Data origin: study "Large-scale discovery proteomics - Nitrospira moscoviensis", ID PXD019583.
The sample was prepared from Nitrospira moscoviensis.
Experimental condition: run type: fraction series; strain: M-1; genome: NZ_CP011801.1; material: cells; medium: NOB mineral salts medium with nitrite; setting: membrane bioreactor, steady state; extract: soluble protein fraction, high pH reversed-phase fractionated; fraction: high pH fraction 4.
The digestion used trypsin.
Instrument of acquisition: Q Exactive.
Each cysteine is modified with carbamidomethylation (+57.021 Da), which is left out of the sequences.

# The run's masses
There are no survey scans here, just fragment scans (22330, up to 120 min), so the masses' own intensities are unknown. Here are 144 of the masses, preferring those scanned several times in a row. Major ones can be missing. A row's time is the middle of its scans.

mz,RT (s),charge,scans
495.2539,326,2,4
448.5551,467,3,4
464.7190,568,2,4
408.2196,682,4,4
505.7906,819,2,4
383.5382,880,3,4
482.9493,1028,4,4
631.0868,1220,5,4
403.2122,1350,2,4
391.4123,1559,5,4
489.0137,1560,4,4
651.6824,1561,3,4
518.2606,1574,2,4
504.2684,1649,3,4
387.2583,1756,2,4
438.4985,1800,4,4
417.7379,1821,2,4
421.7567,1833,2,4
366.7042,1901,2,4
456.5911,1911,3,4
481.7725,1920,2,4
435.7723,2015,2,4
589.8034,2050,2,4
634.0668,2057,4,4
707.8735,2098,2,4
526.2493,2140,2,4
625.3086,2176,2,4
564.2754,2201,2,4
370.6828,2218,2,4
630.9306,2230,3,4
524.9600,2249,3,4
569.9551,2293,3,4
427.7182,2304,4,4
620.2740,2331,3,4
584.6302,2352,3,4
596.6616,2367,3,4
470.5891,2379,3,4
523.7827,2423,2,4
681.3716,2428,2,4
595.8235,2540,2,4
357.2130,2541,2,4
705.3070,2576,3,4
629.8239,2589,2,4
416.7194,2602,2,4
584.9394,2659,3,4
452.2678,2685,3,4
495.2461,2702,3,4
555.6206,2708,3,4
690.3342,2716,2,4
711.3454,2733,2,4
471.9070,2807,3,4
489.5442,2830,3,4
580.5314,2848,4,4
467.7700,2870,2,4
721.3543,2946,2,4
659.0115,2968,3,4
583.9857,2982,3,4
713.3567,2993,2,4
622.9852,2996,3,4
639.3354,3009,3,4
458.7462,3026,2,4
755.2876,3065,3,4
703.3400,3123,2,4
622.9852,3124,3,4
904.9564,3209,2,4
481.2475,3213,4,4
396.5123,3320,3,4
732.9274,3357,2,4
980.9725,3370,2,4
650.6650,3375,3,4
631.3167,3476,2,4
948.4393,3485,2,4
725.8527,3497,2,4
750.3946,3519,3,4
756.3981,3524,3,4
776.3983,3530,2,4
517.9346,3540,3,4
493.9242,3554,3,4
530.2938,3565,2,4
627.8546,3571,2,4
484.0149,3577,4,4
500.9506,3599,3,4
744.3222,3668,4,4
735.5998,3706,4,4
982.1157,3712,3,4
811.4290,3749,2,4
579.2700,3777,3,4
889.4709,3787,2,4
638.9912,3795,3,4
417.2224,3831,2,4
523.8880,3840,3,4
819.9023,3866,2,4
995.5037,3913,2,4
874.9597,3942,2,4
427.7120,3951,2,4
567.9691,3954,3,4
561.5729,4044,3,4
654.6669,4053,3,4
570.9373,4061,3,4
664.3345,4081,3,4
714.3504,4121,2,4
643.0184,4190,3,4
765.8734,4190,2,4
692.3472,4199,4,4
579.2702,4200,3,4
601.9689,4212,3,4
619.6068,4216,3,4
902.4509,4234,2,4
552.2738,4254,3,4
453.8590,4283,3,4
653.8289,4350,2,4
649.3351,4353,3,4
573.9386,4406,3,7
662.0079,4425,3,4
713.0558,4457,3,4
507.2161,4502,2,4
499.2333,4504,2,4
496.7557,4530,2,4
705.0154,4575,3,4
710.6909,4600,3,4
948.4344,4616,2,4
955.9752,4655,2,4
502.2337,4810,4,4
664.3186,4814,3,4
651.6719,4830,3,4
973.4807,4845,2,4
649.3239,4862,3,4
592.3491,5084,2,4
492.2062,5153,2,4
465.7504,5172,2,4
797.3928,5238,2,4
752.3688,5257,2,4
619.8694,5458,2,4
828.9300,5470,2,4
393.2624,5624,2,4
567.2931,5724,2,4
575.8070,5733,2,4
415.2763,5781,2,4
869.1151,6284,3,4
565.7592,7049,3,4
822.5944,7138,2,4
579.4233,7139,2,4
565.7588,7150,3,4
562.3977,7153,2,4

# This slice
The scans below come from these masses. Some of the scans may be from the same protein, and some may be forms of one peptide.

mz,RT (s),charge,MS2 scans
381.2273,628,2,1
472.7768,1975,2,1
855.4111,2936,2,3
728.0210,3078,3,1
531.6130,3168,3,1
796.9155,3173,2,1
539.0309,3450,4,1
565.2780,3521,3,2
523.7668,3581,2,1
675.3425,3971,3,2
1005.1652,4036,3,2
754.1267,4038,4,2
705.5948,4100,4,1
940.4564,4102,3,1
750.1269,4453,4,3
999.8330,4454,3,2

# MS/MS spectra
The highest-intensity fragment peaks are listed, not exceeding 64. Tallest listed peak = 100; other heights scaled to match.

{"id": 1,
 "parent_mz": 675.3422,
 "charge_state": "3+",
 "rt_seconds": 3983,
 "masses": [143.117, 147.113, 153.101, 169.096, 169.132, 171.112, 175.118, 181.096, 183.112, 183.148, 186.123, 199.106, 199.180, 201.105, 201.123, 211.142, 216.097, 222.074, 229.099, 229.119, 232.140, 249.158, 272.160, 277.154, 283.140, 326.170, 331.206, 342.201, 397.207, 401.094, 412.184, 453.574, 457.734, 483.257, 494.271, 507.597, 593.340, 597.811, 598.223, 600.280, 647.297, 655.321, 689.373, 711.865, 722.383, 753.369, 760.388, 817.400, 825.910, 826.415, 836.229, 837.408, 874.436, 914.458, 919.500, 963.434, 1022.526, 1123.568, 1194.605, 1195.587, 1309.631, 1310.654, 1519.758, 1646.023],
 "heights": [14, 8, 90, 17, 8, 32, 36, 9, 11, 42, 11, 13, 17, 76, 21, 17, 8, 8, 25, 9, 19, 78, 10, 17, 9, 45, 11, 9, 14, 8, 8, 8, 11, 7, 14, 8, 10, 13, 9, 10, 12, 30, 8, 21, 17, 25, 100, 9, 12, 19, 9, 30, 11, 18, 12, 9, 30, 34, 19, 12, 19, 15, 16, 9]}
Peak annotations: y1 +R at 175.12 | y2 +G at 232.14 | y3 +V at 331.21 | y4 +Y at 494.27 | y5 +V at 593.34 | y6 +E at 722.38 | y7 +D at 837.41 | y8^2 +K at 483.26 | y9 +G at 1022.53 | y10 +T at 1123.57 | y11 +A at 1194.61 | y11^2 at 597.81 | y12 +D at 1309.63 | y12^2 at 655.32 | y13^2 +L at 711.87 | y14 +P at 1519.76 | y14^2 at 760.39 | y15^2 +M at 825.91 | y16^2 +P at 874.44 | b2 +LY at 277.15 | y15-17^2 at 817.40 | a2 at 249.16 | internal PL-28 at 183.15 | internal GK at 186.12 | internal PM-28 at 201.11 | internal LD-28 at 201.12 | internal PL at 211.14 | internal PM at 229.10 | internal LD at 229.12 | internal PLD at 326.17 | internal PLDA at 397.21 | y15^2 13C at 826.42
Hits: {"LYPMPLDATGKDEVYVGR": "very strong, 99%"}
Protein: Aspartate-semialdehyde dehydrogenase (asd, A0A0K2G9M1)

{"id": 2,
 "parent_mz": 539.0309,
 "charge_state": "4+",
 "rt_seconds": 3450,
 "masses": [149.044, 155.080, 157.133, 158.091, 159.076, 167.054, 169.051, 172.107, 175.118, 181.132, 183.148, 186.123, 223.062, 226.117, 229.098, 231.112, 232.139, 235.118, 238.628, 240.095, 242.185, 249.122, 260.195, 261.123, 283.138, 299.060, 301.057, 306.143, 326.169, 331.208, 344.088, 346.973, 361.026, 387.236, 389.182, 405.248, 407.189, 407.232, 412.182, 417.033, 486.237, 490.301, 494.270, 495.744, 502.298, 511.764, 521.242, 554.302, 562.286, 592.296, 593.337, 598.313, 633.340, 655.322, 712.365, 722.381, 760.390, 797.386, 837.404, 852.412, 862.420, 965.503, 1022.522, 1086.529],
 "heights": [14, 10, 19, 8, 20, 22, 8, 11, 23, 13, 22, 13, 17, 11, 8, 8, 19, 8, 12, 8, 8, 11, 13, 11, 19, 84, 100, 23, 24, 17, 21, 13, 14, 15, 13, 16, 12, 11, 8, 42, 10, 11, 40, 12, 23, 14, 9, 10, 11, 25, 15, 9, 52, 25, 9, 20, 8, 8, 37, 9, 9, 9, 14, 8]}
Peak annotations: y1 +R at 175.12 | y2 +G at 232.14 | y3 +V at 331.21 | y4 +Y at 494.27 | y5 +V at 593.34 | y6 +E at 722.38 | y7 +D at 837.40 | y8 +K at 965.50 | y9 +G at 1022.52 | y9^2 at 511.76 | y10^2 +T at 562.29 | y12^2 +DA at 655.32 | y14^2 +PL at 760.39 | b2 +KL at 242.19 | b3 +Y at 405.25 | b4 +P at 502.30 | b5 +M at 633.34 | y1-17 at 158.09 | b3-18 at 387.24 | internal PLD at 326.17
Hits: {"KLYPMPLDATGKDEVYVGR with an M+1 precursor": "very strong, 99%"}
Protein: Aspartate-semialdehyde dehydrogenase (asd, A0A0K2G9M1)

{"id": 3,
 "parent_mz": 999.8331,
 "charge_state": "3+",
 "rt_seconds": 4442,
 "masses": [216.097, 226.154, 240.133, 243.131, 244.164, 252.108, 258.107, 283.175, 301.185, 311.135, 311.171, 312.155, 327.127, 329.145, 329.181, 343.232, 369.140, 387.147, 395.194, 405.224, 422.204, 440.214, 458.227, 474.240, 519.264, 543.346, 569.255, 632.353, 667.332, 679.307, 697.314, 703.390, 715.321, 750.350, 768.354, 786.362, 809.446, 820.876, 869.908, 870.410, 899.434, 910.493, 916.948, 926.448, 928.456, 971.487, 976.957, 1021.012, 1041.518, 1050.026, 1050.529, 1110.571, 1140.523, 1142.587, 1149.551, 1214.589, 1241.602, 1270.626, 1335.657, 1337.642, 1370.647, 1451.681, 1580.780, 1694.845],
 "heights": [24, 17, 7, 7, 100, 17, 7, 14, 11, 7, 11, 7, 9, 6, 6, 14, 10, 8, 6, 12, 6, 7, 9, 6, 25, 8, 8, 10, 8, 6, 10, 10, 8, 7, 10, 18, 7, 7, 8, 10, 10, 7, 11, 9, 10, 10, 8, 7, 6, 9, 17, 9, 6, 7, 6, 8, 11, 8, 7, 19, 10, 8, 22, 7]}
Peak annotations: y2 +PK at 244.16 | y3 +V at 343.23 | y5 +TV at 543.35 | y7 +HE at 809.45 | y7^2 at 405.22 | y8 +T at 910.49 | y10 +AE at 1110.57 | y11 +M at 1241.60 | y12 +E at 1370.65 | y14 +PI at 1580.78 | y15 +N at 1694.85 | y19^2 at 1050.03 | y23^2 at 1270.63 | b3 +AGS at 216.10 | b4 +L at 329.18 | b5 +E at 458.23 | b7 +EQ at 715.32 | b8 +A at 786.36 | b9 +I at 899.43 | y2-18 at 226.15 | y19-17^2 at 1041.52 | b4-18 at 311.17 | b5-18 at 440.21 | b6-18 at 569.26 | b7-18 at 697.31 | b8-18 at 768.35 | b12-17 at 1149.55 | b17-17^2 at 870.41 | b19-17^2 at 971.49 | a4 at 301.19 | internal LE at 243.13 | internal HN at 252.11 | internal EQ at 258.11 | internal EQA-18 at 311.14 | internal EQA at 329.15 | internal EEQ-18 at 369.14 | internal EEQ at 387.15 | y19^2 13C at 1050.53
Hits: {"AGSLEEQAIGPIHNPIEMAETHETVVPK": "very strong, 99%"}
Protein: Methylamine utilization protein MauG (ccA1, A0A0K2G8U7)

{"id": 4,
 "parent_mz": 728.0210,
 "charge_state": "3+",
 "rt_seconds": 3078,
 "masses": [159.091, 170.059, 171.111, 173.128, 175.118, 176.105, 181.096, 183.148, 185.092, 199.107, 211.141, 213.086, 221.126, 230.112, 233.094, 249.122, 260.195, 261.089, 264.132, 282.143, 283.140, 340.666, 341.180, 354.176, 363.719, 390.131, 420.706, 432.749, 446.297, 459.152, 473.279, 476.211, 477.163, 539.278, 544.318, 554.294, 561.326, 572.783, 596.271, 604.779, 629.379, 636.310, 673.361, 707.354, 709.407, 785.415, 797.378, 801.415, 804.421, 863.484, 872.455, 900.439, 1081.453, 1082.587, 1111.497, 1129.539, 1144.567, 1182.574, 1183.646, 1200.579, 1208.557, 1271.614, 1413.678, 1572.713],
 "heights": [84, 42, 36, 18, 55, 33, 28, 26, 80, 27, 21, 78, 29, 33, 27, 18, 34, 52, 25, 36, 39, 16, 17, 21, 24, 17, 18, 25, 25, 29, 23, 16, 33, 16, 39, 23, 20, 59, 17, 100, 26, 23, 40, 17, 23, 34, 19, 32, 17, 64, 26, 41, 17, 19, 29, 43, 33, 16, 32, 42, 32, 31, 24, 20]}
Peak annotations: y2 +LK at 260.20 | y4 +SV at 446.30 | y5 +D at 561.33 | y7 +SH at 785.42 | y8 +D at 900.44 | y10 +TQ at 1129.54 | y11 +A at 1200.58 | y12 +A at 1271.61 | y12^2 at 636.31 | y14 +AA at 1413.68 | y14^2 at 707.35 | b2 +PD at 213.09 | y6-17^2 at 341.18 | y11-18 at 1182.57 | a2 at 185.09 | a3 at 282.14 | internal SAA at 230.11
Hits: {"PDPTTVSAAAAATQDSHDSVLK": "strong, 90%"}
Protein: Probable lipid II flippase MurJ (mviN, A0A0K2GJ81)
Probable second peptide in the scan: WGGSAEAGHASSPLAQEAGQLR (3+), giving y1 at 175.12 | y4 at 473.28 | y5 at 544.32 | y6 at 673.36 | y7 at 801.42 | y8 at 872.46 | y10 at 1082.59

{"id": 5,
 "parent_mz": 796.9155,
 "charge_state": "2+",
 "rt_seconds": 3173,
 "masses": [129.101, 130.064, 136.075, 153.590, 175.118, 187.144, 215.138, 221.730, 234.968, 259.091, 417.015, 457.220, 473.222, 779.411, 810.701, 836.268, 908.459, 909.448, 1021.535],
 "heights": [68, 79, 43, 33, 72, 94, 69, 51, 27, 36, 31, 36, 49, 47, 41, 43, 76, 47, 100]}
Peak annotations: y1 +R at 175.12 | y7 at 779.41 | y8 +E at 908.46 | y9 +I at 1021.54 | b2 +TL at 215.14 | b4 +EE at 473.22 | a2 at 187.14 | internal EE at 259.09
Hits: {"TLEEVIEFKNTGGR": "strong, 90%"}
Protein: Methylamine utilization protein MauG (ccA1, A0A0K2G8U7)

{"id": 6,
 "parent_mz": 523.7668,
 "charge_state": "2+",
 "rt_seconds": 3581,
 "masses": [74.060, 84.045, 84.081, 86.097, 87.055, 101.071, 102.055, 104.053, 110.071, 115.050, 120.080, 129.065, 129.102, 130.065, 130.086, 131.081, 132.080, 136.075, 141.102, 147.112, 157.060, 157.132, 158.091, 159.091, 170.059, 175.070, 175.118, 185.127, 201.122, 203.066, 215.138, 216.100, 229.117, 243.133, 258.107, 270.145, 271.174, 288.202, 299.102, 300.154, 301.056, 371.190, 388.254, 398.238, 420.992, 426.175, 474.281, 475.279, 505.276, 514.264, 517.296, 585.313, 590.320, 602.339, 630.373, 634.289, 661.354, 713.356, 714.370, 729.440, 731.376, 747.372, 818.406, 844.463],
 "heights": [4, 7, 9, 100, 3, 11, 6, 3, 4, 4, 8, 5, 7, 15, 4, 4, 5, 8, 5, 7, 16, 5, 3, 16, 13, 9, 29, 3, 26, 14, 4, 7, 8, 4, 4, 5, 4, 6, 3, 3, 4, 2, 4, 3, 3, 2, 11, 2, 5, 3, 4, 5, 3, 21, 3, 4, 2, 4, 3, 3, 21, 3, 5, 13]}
Peak annotations: y1 +R at 175.12 | y2 +I at 288.20 | y3 +W at 474.28 | y4 +Q at 602.34 | y5 +E at 731.38 | y6 +L at 844.46 | b2 +SD at 203.07 | y1-17 at 158.09 | y2-17 at 271.17 | y4-17 at 585.31 | a2 at 175.07 | internal DL-28 at 201.12 | internal LE-28 at 215.14 | internal DL at 229.12 | internal LE at 243.13 | internal EQ at 258.11 | internal LEQ at 371.19 | imm(E-18) at 84.05 | imm(L/I) at 86.10 | imm(Q) at 101.07 | imm(E) at 102.06 | imm(W) at 159.09
Hits: {"SDLEQWIR": "very strong, 99%"}
Protein: Helix-turn-helix domain-containing protein (NITMOv2_0962, A0A0K2G947)

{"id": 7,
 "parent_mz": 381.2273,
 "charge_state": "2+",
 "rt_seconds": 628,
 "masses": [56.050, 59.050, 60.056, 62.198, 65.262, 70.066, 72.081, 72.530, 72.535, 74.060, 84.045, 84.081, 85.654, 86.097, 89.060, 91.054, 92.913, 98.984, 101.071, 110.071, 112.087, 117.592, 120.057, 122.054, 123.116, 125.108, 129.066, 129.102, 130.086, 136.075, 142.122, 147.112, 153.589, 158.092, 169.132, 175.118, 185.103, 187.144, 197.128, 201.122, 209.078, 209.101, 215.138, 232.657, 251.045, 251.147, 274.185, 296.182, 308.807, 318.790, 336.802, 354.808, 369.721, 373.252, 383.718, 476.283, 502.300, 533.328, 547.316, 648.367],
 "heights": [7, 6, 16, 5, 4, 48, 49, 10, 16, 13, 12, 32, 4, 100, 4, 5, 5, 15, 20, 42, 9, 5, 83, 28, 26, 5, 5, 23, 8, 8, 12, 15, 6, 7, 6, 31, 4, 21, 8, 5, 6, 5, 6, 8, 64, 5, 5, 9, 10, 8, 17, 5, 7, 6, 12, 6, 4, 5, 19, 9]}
Peak annotations: y1 +R at 175.12 | y2 +V at 274.19 | y4 +TT at 476.28 | y5 +A at 547.32 | y6 +T at 648.37 | b2 +LT at 215.14 | y1-17 at 158.09 | b2-18 at 197.13 | a2 at 187.14 | imm(V) at 72.08 | imm(T) at 74.06 | imm(L/I) at 86.10 | imm(R-17) at 112.09
Hits: {"LTATTVR": "very strong, 98%"}
Protein: Aspartate-semialdehyde dehydrogenase (asd, A0A0K2G9M1)

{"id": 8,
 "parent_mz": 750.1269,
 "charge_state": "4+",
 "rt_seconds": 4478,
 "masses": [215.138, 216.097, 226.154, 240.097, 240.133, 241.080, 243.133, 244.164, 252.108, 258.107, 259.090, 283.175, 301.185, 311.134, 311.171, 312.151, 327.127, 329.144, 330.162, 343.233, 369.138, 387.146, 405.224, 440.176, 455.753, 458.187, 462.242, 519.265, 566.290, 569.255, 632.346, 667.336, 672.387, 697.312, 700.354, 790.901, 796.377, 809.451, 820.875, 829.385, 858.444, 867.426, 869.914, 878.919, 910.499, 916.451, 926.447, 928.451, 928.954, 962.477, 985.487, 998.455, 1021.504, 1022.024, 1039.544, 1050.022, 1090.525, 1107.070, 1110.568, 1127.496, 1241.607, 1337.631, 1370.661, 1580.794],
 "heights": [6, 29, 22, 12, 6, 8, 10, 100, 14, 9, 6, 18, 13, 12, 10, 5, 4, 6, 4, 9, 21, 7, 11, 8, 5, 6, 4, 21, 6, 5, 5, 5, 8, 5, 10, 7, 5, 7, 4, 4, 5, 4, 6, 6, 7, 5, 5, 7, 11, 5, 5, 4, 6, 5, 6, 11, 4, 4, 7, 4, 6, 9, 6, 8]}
The same neutral mass as scan 3, in a different charge state. Shared peaks include that scan's y7, y7^2, y8, y10, y11, y12, y14 and y19^2.
Peak annotations: y2 +PK at 244.16 | y3 +V at 343.23 | y6 +ETV at 672.39 | y7 +H at 809.45 | y7^2 at 405.22 | y8 +T at 910.50 | y8^2 at 455.75 | y9 +E at 1039.54 | y10 +A at 1110.57 | y11 +M at 1241.61 | y12 +E at 1370.66 | y14 +PI at 1580.79 | y14^2 at 790.90 | y16^2 +HN at 916.45 | y18^2 +PI at 1021.50 | y19^2 +G at 1050.02 | y19^3 at 700.35 | b3 +AGS at 216.10 | y2-18 at 226.15 | b4-18 at 311.17 | b6-18 at 569.26 | b7-18 at 697.31 | internal LE-28 at 215.14 | internal EQ-18 at 240.10 | internal EE-18 at 241.08 | internal LE at 243.13 | internal HN at 252.11 | internal EQ at 258.11 | internal EE at 259.09 | internal EQA-18 at 311.13 | internal SLE-18 at 312.15 | internal EQA at 329.14 | internal SLE at 330.16 | internal EEQA at 458.19 | internal PIHN at 462.24
Hits: {"AGSLEEQAIGPIHNPIEMAETHETVVPK": "very strong, 99%"}
Protein: Methylamine utilization protein MauG (ccA1, A0A0K2G8U7)

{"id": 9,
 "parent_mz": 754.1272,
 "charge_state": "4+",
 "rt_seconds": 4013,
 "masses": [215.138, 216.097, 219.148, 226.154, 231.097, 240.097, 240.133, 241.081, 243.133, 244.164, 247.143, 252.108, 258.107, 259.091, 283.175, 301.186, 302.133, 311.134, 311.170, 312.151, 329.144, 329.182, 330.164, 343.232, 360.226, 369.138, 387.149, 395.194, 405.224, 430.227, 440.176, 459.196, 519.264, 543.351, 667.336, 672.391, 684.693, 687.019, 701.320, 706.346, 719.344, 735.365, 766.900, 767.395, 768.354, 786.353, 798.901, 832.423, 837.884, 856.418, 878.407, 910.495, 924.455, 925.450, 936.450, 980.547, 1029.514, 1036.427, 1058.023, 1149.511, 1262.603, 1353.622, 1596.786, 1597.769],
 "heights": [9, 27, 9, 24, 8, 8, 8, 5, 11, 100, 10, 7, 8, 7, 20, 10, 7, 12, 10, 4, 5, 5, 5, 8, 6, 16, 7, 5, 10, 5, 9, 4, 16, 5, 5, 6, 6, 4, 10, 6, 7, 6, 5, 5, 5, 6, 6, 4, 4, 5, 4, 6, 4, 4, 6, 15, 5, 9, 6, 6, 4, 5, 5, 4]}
Against scan 8, the neutral mass is about 16.00 Da heavier. The peaks in common include scan 8's b3, y2, y3, y6, y7^2 and y8. Shifted by that mass, divided by the ion's charge: that scan's y14 to 1596.79, y14^2 to 798.90, y16^2 to 924.46, y18^2 to 1029.51, y19^2 to 1058.02.
Peak annotations: y2 +PK at 244.16 | y3 +V at 343.23 | y5 +TV at 543.35 | y6 +E at 672.39 | y7^2 +H at 405.22 | y8 +T at 910.50 | y14 at 1596.79 | y14^2 at 798.90 | y16^2 +HN at 924.46 | y18^2 +PI at 1029.51 | y19^2 +G at 1058.02 | b3 +AGS at 216.10 | b4 +L at 329.18 | b8 at 786.35 | y2-18 at 226.15 | y14-64^2 at 766.90 | b4-18 at 311.17 | b8-18 at 768.35 | a4 at 301.19 | internal AET at 302.13 | internal EQA-18 at 311.13 | internal SLE-18 at 312.15 | internal EQA at 329.14 | internal SLE at 330.16 | internal EEQ-18 at 369.14 | internal EEQ at 387.15 | y14-64^2 13C at 767.40
Hits: {"AGSLEEQAIGPIHNPIEM(ox)AETHETVVPK": "strong, 90%"}
Protein: Methylamine utilization protein MauG (ccA1, A0A0K2G8U7)

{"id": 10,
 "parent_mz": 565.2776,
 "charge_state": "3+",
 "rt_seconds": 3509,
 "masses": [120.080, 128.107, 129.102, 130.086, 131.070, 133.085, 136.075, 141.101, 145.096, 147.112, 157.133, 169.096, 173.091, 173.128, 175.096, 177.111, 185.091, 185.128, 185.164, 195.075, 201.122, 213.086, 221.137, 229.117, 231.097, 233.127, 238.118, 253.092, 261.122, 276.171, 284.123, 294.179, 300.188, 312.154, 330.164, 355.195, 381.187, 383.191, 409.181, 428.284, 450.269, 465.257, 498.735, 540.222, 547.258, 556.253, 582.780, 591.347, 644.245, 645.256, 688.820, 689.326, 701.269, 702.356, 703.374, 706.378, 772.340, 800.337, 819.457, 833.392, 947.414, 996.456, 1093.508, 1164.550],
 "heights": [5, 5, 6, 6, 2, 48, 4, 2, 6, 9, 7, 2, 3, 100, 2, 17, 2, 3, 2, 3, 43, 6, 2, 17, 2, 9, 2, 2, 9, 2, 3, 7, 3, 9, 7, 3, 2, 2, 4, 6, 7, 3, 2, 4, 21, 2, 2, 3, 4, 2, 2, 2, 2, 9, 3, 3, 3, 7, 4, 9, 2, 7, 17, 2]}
Peak annotations: y1 +K at 147.11 | y2 +F at 294.18 | y4 +GV at 450.27 | y6 +HD at 702.36 | y7 +M at 833.39 | y8 +Y at 996.46 | y8^2 at 498.74 | y9 +P at 1093.51 | y9^2 at 547.26 | y10 +A at 1164.55 | y10^2 at 582.78 | b2 +SI at 201.12 | b3 +V at 300.19 | y1-18 at 129.10 | y1-17 at 130.09 | y2-18 at 276.17 | y12-18^2 at 688.82 | a2 at 173.13 | internal AP-28 at 141.10 | internal TA-28 at 145.10 | internal AP at 169.10 | internal TA at 173.09 | internal ET-18 at 213.09 | internal VE at 229.12 | internal ET at 231.10 | internal PY-28 at 233.13 | internal HD at 253.09 | internal PY at 261.12 | internal VET-18 at 312.15 | internal VET at 330.16 | internal HDGV at 409.18 | internal PYMHD at 644.25 | internal PYMHDG at 701.27 | imm(F) at 120.08 | imm(Y) at 136.08 | y12-18^2 13C at 689.33
Hits: {"SIVETAPYMHDGVFK": "very strong, 99%"}
Protein: Methylamine utilization protein MauG (ccA1, A0A0K2G8U7)

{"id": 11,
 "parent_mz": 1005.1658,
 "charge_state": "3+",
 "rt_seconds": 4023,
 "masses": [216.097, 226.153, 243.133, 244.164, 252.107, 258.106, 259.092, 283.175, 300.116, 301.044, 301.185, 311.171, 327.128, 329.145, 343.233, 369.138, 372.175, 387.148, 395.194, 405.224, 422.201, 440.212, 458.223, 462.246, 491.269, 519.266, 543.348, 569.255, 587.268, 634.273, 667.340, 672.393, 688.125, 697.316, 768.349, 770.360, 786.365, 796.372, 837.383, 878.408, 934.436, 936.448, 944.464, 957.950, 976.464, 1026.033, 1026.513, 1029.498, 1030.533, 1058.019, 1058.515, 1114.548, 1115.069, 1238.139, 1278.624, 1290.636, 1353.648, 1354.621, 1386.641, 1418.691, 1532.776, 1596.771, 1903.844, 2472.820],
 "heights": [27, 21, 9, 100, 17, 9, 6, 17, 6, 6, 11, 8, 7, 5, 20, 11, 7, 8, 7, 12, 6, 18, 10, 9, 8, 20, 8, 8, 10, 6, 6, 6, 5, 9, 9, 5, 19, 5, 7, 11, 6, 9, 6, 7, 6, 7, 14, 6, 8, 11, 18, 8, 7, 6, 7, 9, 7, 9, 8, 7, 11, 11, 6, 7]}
The same neutral mass as scan 9, at another charge and at about the same time. Recurring here: that scan's b8, y2, y3, y5, y6, y7^2, y14 and y19^2.
Peak annotations: y2 +PK at 244.16 | y3 +V at 343.23 | y5 +TV at 543.35 | y6 +E at 672.39 | y7^2 +H at 405.22 | y12 at 1386.64 | y14 +PI at 1596.77 | y19^2 at 1058.02 | y23^2 at 1278.62 | b3 +AGS at 216.10 | b5 +LE at 458.22 | b6 +E at 587.27 | b8 +QA at 786.37 | y2-18 at 226.15 | y19-64^2 at 1026.03 | b4-18 at 311.17 | b5-18 at 440.21 | b6-18 at 569.26 | b7-18 at 697.32 | b8-18 at 768.35 | internal LE at 243.13 | internal HN at 252.11 | internal EQ at 258.11 | internal EE at 259.09 | internal EQA at 329.15 | internal EEQ-18 at 369.14 | internal LEE at 372.18 | internal EEQ at 387.15 | internal PIHN at 462.25 | y19^2 13C at 1058.52
Hits: {"AGSLEEQAIGPIHNPIEM(ox)AETHETVVPK": "strong, 90%"}
Protein: Methylamine utilization protein MauG (ccA1, A0A0K2G8U7)

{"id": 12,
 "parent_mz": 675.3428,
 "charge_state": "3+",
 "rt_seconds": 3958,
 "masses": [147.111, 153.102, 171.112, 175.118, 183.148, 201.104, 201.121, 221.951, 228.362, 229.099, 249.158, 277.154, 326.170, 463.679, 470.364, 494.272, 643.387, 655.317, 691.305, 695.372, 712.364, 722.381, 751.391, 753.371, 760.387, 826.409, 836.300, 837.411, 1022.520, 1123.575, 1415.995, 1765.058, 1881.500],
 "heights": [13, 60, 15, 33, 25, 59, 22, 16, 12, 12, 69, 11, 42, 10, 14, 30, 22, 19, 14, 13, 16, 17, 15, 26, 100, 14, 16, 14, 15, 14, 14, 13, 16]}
The same precursor as scan 1 and at about the same time. Recurring here: that scan's y1, y4, y6, y7, y9, y10, y12^2 and y14^2.
Peak annotations: y1 +R at 175.12 | y4 +YVG at 494.27 | y6 +EV at 722.38 | y7 +D at 837.41 | y9 +GK at 1022.52 | y10 +T at 1123.58 | y12^2 +DA at 655.32 | y14^2 +PL at 760.39 | b2 +LY at 277.15 | y14-18^2 at 751.39 | a2 at 249.16 | internal PM-28 at 201.10 | internal PM at 229.10 | internal PLD at 326.17
Hits: {"LYPMPLDATGKDEVYVGR": "very strong, 99%"}
Protein: Aspartate-semialdehyde dehydrogenase (asd, A0A0K2G9M1)

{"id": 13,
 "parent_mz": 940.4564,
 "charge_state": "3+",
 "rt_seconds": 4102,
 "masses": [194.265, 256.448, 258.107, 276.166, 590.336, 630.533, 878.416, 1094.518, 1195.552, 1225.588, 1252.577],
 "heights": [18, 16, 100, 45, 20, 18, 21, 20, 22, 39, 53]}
Peak annotations: y2 +TR at 276.17 | y10 at 1094.52 | y11 +T at 1195.55 | y12 +G at 1252.58 | b3 +DAA at 258.11
Hits: {"DAAIGKDQIGYINAHGTSTMADAIETR": "weak, 60%", "something else": "weak, 40%"}
Protein: 3-oxoacyl-[acyl-carrier-protein] synthase 2 (fabF, A0A0K2G906), if the peptide is right

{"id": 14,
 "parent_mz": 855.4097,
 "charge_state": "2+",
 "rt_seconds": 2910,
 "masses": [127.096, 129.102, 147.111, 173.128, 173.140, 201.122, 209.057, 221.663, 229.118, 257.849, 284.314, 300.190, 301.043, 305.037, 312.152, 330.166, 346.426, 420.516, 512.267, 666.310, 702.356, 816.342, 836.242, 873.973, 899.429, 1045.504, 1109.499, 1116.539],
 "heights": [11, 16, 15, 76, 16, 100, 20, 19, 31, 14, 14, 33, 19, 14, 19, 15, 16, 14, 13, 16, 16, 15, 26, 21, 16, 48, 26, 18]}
Against scan 10, the neutral mass is about 15.99 Da heavier. Shared peaks include that scan's b2, b3, y1 and y6. Shifted by that mass: scan 10's y9 to 1109.50.
Peak annotations: y1 +K at 147.11 | y6 at 702.36 | y9 +PYM(ox) at 1109.50 | b2 +SI at 201.12 | b3 +V at 300.19 | y1-18 at 129.10 | y9-64 at 1045.50 | y10-64 at 1116.54 | b5-18 at 512.27 | a2 at 173.13 | internal VE at 229.12 | internal VET-18 at 312.15 | internal VET at 330.17
Hits: {"SIVETAPYM(ox)HDGVFK": "strong, 90%"}
Protein: Methylamine utilization protein MauG (ccA1, A0A0K2G8U7)

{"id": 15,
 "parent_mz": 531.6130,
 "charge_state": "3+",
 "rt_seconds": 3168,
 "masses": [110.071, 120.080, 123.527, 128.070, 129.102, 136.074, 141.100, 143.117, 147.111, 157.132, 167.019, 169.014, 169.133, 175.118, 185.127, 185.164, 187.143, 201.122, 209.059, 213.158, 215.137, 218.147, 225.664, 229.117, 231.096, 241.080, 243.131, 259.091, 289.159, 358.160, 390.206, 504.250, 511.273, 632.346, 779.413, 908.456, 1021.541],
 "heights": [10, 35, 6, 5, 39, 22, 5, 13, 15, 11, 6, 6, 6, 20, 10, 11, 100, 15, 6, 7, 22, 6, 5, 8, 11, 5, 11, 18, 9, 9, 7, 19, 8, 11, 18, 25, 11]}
The same neutral mass as scan 5, in a different charge state and at about the same time. The peaks in common include scan 5's b2, y1, y7, y8 and y9.
Peak annotations: y1 +R at 175.12 | y3 +GG at 289.16 | y4 +T at 390.21 | y5 +N at 504.25 | y6 +K at 632.35 | y7 +F at 779.41 | y8 +E at 908.46 | y9 +I at 1021.54 | y9^2 at 511.27 | b2 +TL at 215.14 | a2 at 187.14 | internal VI-28 at 185.16 | internal EV-28 at 201.12 | internal VI at 213.16 | internal EV at 229.12 | internal EE-28 at 231.10 | internal EE-18 at 241.08 | internal LE at 243.13 | internal EE at 259.09 | internal EEV at 358.16 | imm(F) at 120.08
Hits: {"TLEEVIEFKNTGGR": "very strong, 99%"}
Protein: Methylamine utilization protein MauG (ccA1, A0A0K2G8U7)

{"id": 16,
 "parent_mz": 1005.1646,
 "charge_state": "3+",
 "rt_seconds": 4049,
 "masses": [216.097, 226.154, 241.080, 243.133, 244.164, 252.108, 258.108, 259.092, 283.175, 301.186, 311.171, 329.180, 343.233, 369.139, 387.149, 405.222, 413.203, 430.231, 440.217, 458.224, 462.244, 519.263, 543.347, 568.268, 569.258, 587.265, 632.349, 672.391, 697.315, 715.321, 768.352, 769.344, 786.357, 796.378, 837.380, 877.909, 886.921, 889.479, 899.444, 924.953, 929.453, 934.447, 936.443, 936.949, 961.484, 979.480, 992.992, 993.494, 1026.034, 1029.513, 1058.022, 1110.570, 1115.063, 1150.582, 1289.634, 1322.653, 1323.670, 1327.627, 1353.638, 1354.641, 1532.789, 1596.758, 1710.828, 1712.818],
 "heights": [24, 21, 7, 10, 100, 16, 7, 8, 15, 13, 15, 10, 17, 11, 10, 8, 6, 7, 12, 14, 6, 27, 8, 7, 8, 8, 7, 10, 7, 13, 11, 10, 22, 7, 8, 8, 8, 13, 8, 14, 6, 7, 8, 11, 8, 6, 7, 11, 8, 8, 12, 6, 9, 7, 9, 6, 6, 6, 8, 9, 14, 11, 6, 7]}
The same precursor as scan 11 and at about the same time. The peaks in common include scan 11's b6, b8, y2, y3, y5, y6, y7^2 and y19^2.
Peak annotations: y2 +PK at 244.16 | y3 +V at 343.23 | y5 +TV at 543.35 | y6 +E at 672.39 | y7^2 +H at 405.22 | y10 +AET at 1110.57 | y15 at 1710.83 | y18^2 +PIH at 1029.51 | y19^2 +G at 1058.02 | b3 +AGS at 216.10 | b4 +L at 329.18 | b5 +E at 458.22 | b6 +E at 587.27 | b7 +Q at 715.32 | b8 +A at 786.36 | b9 +I at 899.44 | y2-18 at 226.15 | y12-64 at 1322.65 | y14-64 at 1532.79 | b4-18 at 311.17 | b5-18 at 440.22 | b6-18 at 569.26 | b7-18 at 697.32 | b8-18 at 768.35 | b25-17^2 at 1327.63 | a4 at 301.19 | a5 at 430.23 | internal EE-18 at 241.08 | internal LE at 243.13 | internal HN at 252.11 | internal EQ at 258.11 | internal EE at 259.09 | internal EEQ-18 at 369.14 | internal EEQ at 387.15 | internal PIHN at 462.24
Hits: {"AGSLEEQAIGPIHNPIEM(ox)AETHETVVPK": "very strong, 99%"}
Protein: Methylamine utilization protein MauG (ccA1, A0A0K2G8U7)

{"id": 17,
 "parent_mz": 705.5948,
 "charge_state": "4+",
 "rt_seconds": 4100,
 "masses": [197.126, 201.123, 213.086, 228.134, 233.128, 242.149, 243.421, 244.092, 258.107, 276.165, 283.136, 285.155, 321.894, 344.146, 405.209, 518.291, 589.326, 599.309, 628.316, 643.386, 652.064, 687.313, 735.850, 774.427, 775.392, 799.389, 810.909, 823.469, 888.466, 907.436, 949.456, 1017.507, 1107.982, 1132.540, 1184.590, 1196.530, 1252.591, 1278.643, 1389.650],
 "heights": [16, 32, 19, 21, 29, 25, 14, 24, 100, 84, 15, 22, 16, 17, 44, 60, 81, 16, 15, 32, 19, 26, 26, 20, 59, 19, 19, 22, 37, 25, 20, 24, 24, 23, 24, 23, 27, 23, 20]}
Peak annotations: y2 +TR at 276.17 | y3 +E at 405.21 | y4 +I at 518.29 | y5 +A at 589.33 | y7 +AD at 775.39 | y12 at 1252.59 | y13 +H at 1389.65 | y21^2 at 1132.54 | b3 +DAA at 258.11 | b8 at 799.39 | internal IN at 228.13 | internal QI at 242.15 | internal DQ at 244.09
Hits: {"DAAIGKDQIGYINAHGTSTMADAIETR": "strong, 90%"}
Protein: 3-oxoacyl-[acyl-carrier-protein] synthase 2 (fabF, A0A0K2G906)

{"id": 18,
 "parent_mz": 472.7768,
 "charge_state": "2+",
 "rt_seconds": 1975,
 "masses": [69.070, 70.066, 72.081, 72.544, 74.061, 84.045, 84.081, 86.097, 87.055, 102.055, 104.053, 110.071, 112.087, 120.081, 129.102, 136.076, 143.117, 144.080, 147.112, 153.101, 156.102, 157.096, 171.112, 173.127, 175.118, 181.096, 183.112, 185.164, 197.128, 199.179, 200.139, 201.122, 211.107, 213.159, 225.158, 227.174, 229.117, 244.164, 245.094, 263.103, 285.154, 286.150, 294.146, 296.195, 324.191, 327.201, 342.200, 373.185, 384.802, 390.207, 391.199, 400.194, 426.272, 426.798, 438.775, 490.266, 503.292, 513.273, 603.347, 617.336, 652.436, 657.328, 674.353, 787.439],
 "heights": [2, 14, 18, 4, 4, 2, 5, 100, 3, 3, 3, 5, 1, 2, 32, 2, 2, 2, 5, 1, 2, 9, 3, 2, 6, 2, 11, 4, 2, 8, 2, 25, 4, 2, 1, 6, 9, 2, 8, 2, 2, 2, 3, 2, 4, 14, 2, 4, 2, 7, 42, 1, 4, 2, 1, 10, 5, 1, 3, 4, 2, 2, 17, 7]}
Peak annotations: y1 +K at 147.11 | y2 +M(ox) at 294.15 | y3 +P at 391.20 | y4 +V at 490.27 | y5 +I at 603.35 | b2 +EV at 229.12 | b3 +I at 342.20 | y1-18 at 129.10 | y3-18 at 373.19 | y4-64 at 426.27 | y6-64 at 652.44 | b2-18 at 211.11 | b3-18 at 324.19 | a1 at 102.06 | a2 at 201.12 | internal VI-28 at 185.16 | internal VP at 197.13 | internal II-28 at 199.18 | internal VI at 213.16 | internal II at 227.17 | internal PM(ox) at 245.09 | imm(P) at 70.07 | imm(V) at 72.08 | imm(E-18) at 84.05 | imm(K-17) at 84.08 | imm(L/I) at 86.10 | imm(M) at 104.05
Hits: {"EVIIVPM(ox)K": "very strong, 99%"}
Protein: Uncharacterized protein (NITMOv2_3171, A0A0K2GF33)
Probable second peptide in the scan: GVLGNLSQR (2+), giving b2 at 157.10 | y1 at 175.12 | b4 at 327.20 | y3 at 390.21 | y4 at 503.29 | y5 at 617.34 | y6 at 674.35 | y7 at 787.44

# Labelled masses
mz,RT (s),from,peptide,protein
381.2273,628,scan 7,LTATTVR,asd
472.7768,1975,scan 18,EVIIVPM(ox)K,Uncharacterized protein (A0A0K2GF33)
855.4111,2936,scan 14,SIVETAPYM(ox)HDGVFK,ccA1
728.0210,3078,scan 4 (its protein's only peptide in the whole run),PDPTTVSAAAAATQDSHDSVLK,mviN (rests on one peptide)
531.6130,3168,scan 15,TLEEVIEFKNTGGR,ccA1
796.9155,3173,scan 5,TLEEVIEFKNTGGR,ccA1
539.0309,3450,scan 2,KLYPMPLDATGKDEVYVGR with an M+1 precursor,asd
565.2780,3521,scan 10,SIVETAPYMHDGVFK,ccA1
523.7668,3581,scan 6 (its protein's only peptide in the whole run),SDLEQWIR,Helix-turn-helix domain-containing protein (A0A0K2G947) (rests on one peptide)
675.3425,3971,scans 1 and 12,LYPMPLDATGKDEVYVGR,asd
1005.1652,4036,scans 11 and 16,AGSLEEQAIGPIHNPIEM(ox)AETHETVVPK,ccA1
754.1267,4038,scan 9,AGSLEEQAIGPIHNPIEM(ox)AETHETVVPK,ccA1
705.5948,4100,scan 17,DAAIGKDQIGYINAHGTSTMADAIETR,fabF
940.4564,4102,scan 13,DAAIGKDQIGYINAHGTSTMADAIETR (uncertain),"fabF, if the peptide is right"
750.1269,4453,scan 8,AGSLEEQAIGPIHNPIEMAETHETVVPK,ccA1
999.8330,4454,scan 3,AGSLEEQAIGPIHNPIEMAETHETVVPK,ccA1

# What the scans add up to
- Scans 1, 2, 7 and 12: 3 peptides of Aspartate-semialdehyde dehydrogenase (asd, A0A0K2G9M1). These scans cover residues 235-241 and 284-302 of its 341 residues.
- Scans 3, 5, 8, 9, 10, 11, 14, 15 and 16: 3 peptides of Methylamine utilization protein MauG (ccA1, A0A0K2G8U7). These scans cover residues 112-139 and 260-288 of its 331 residues.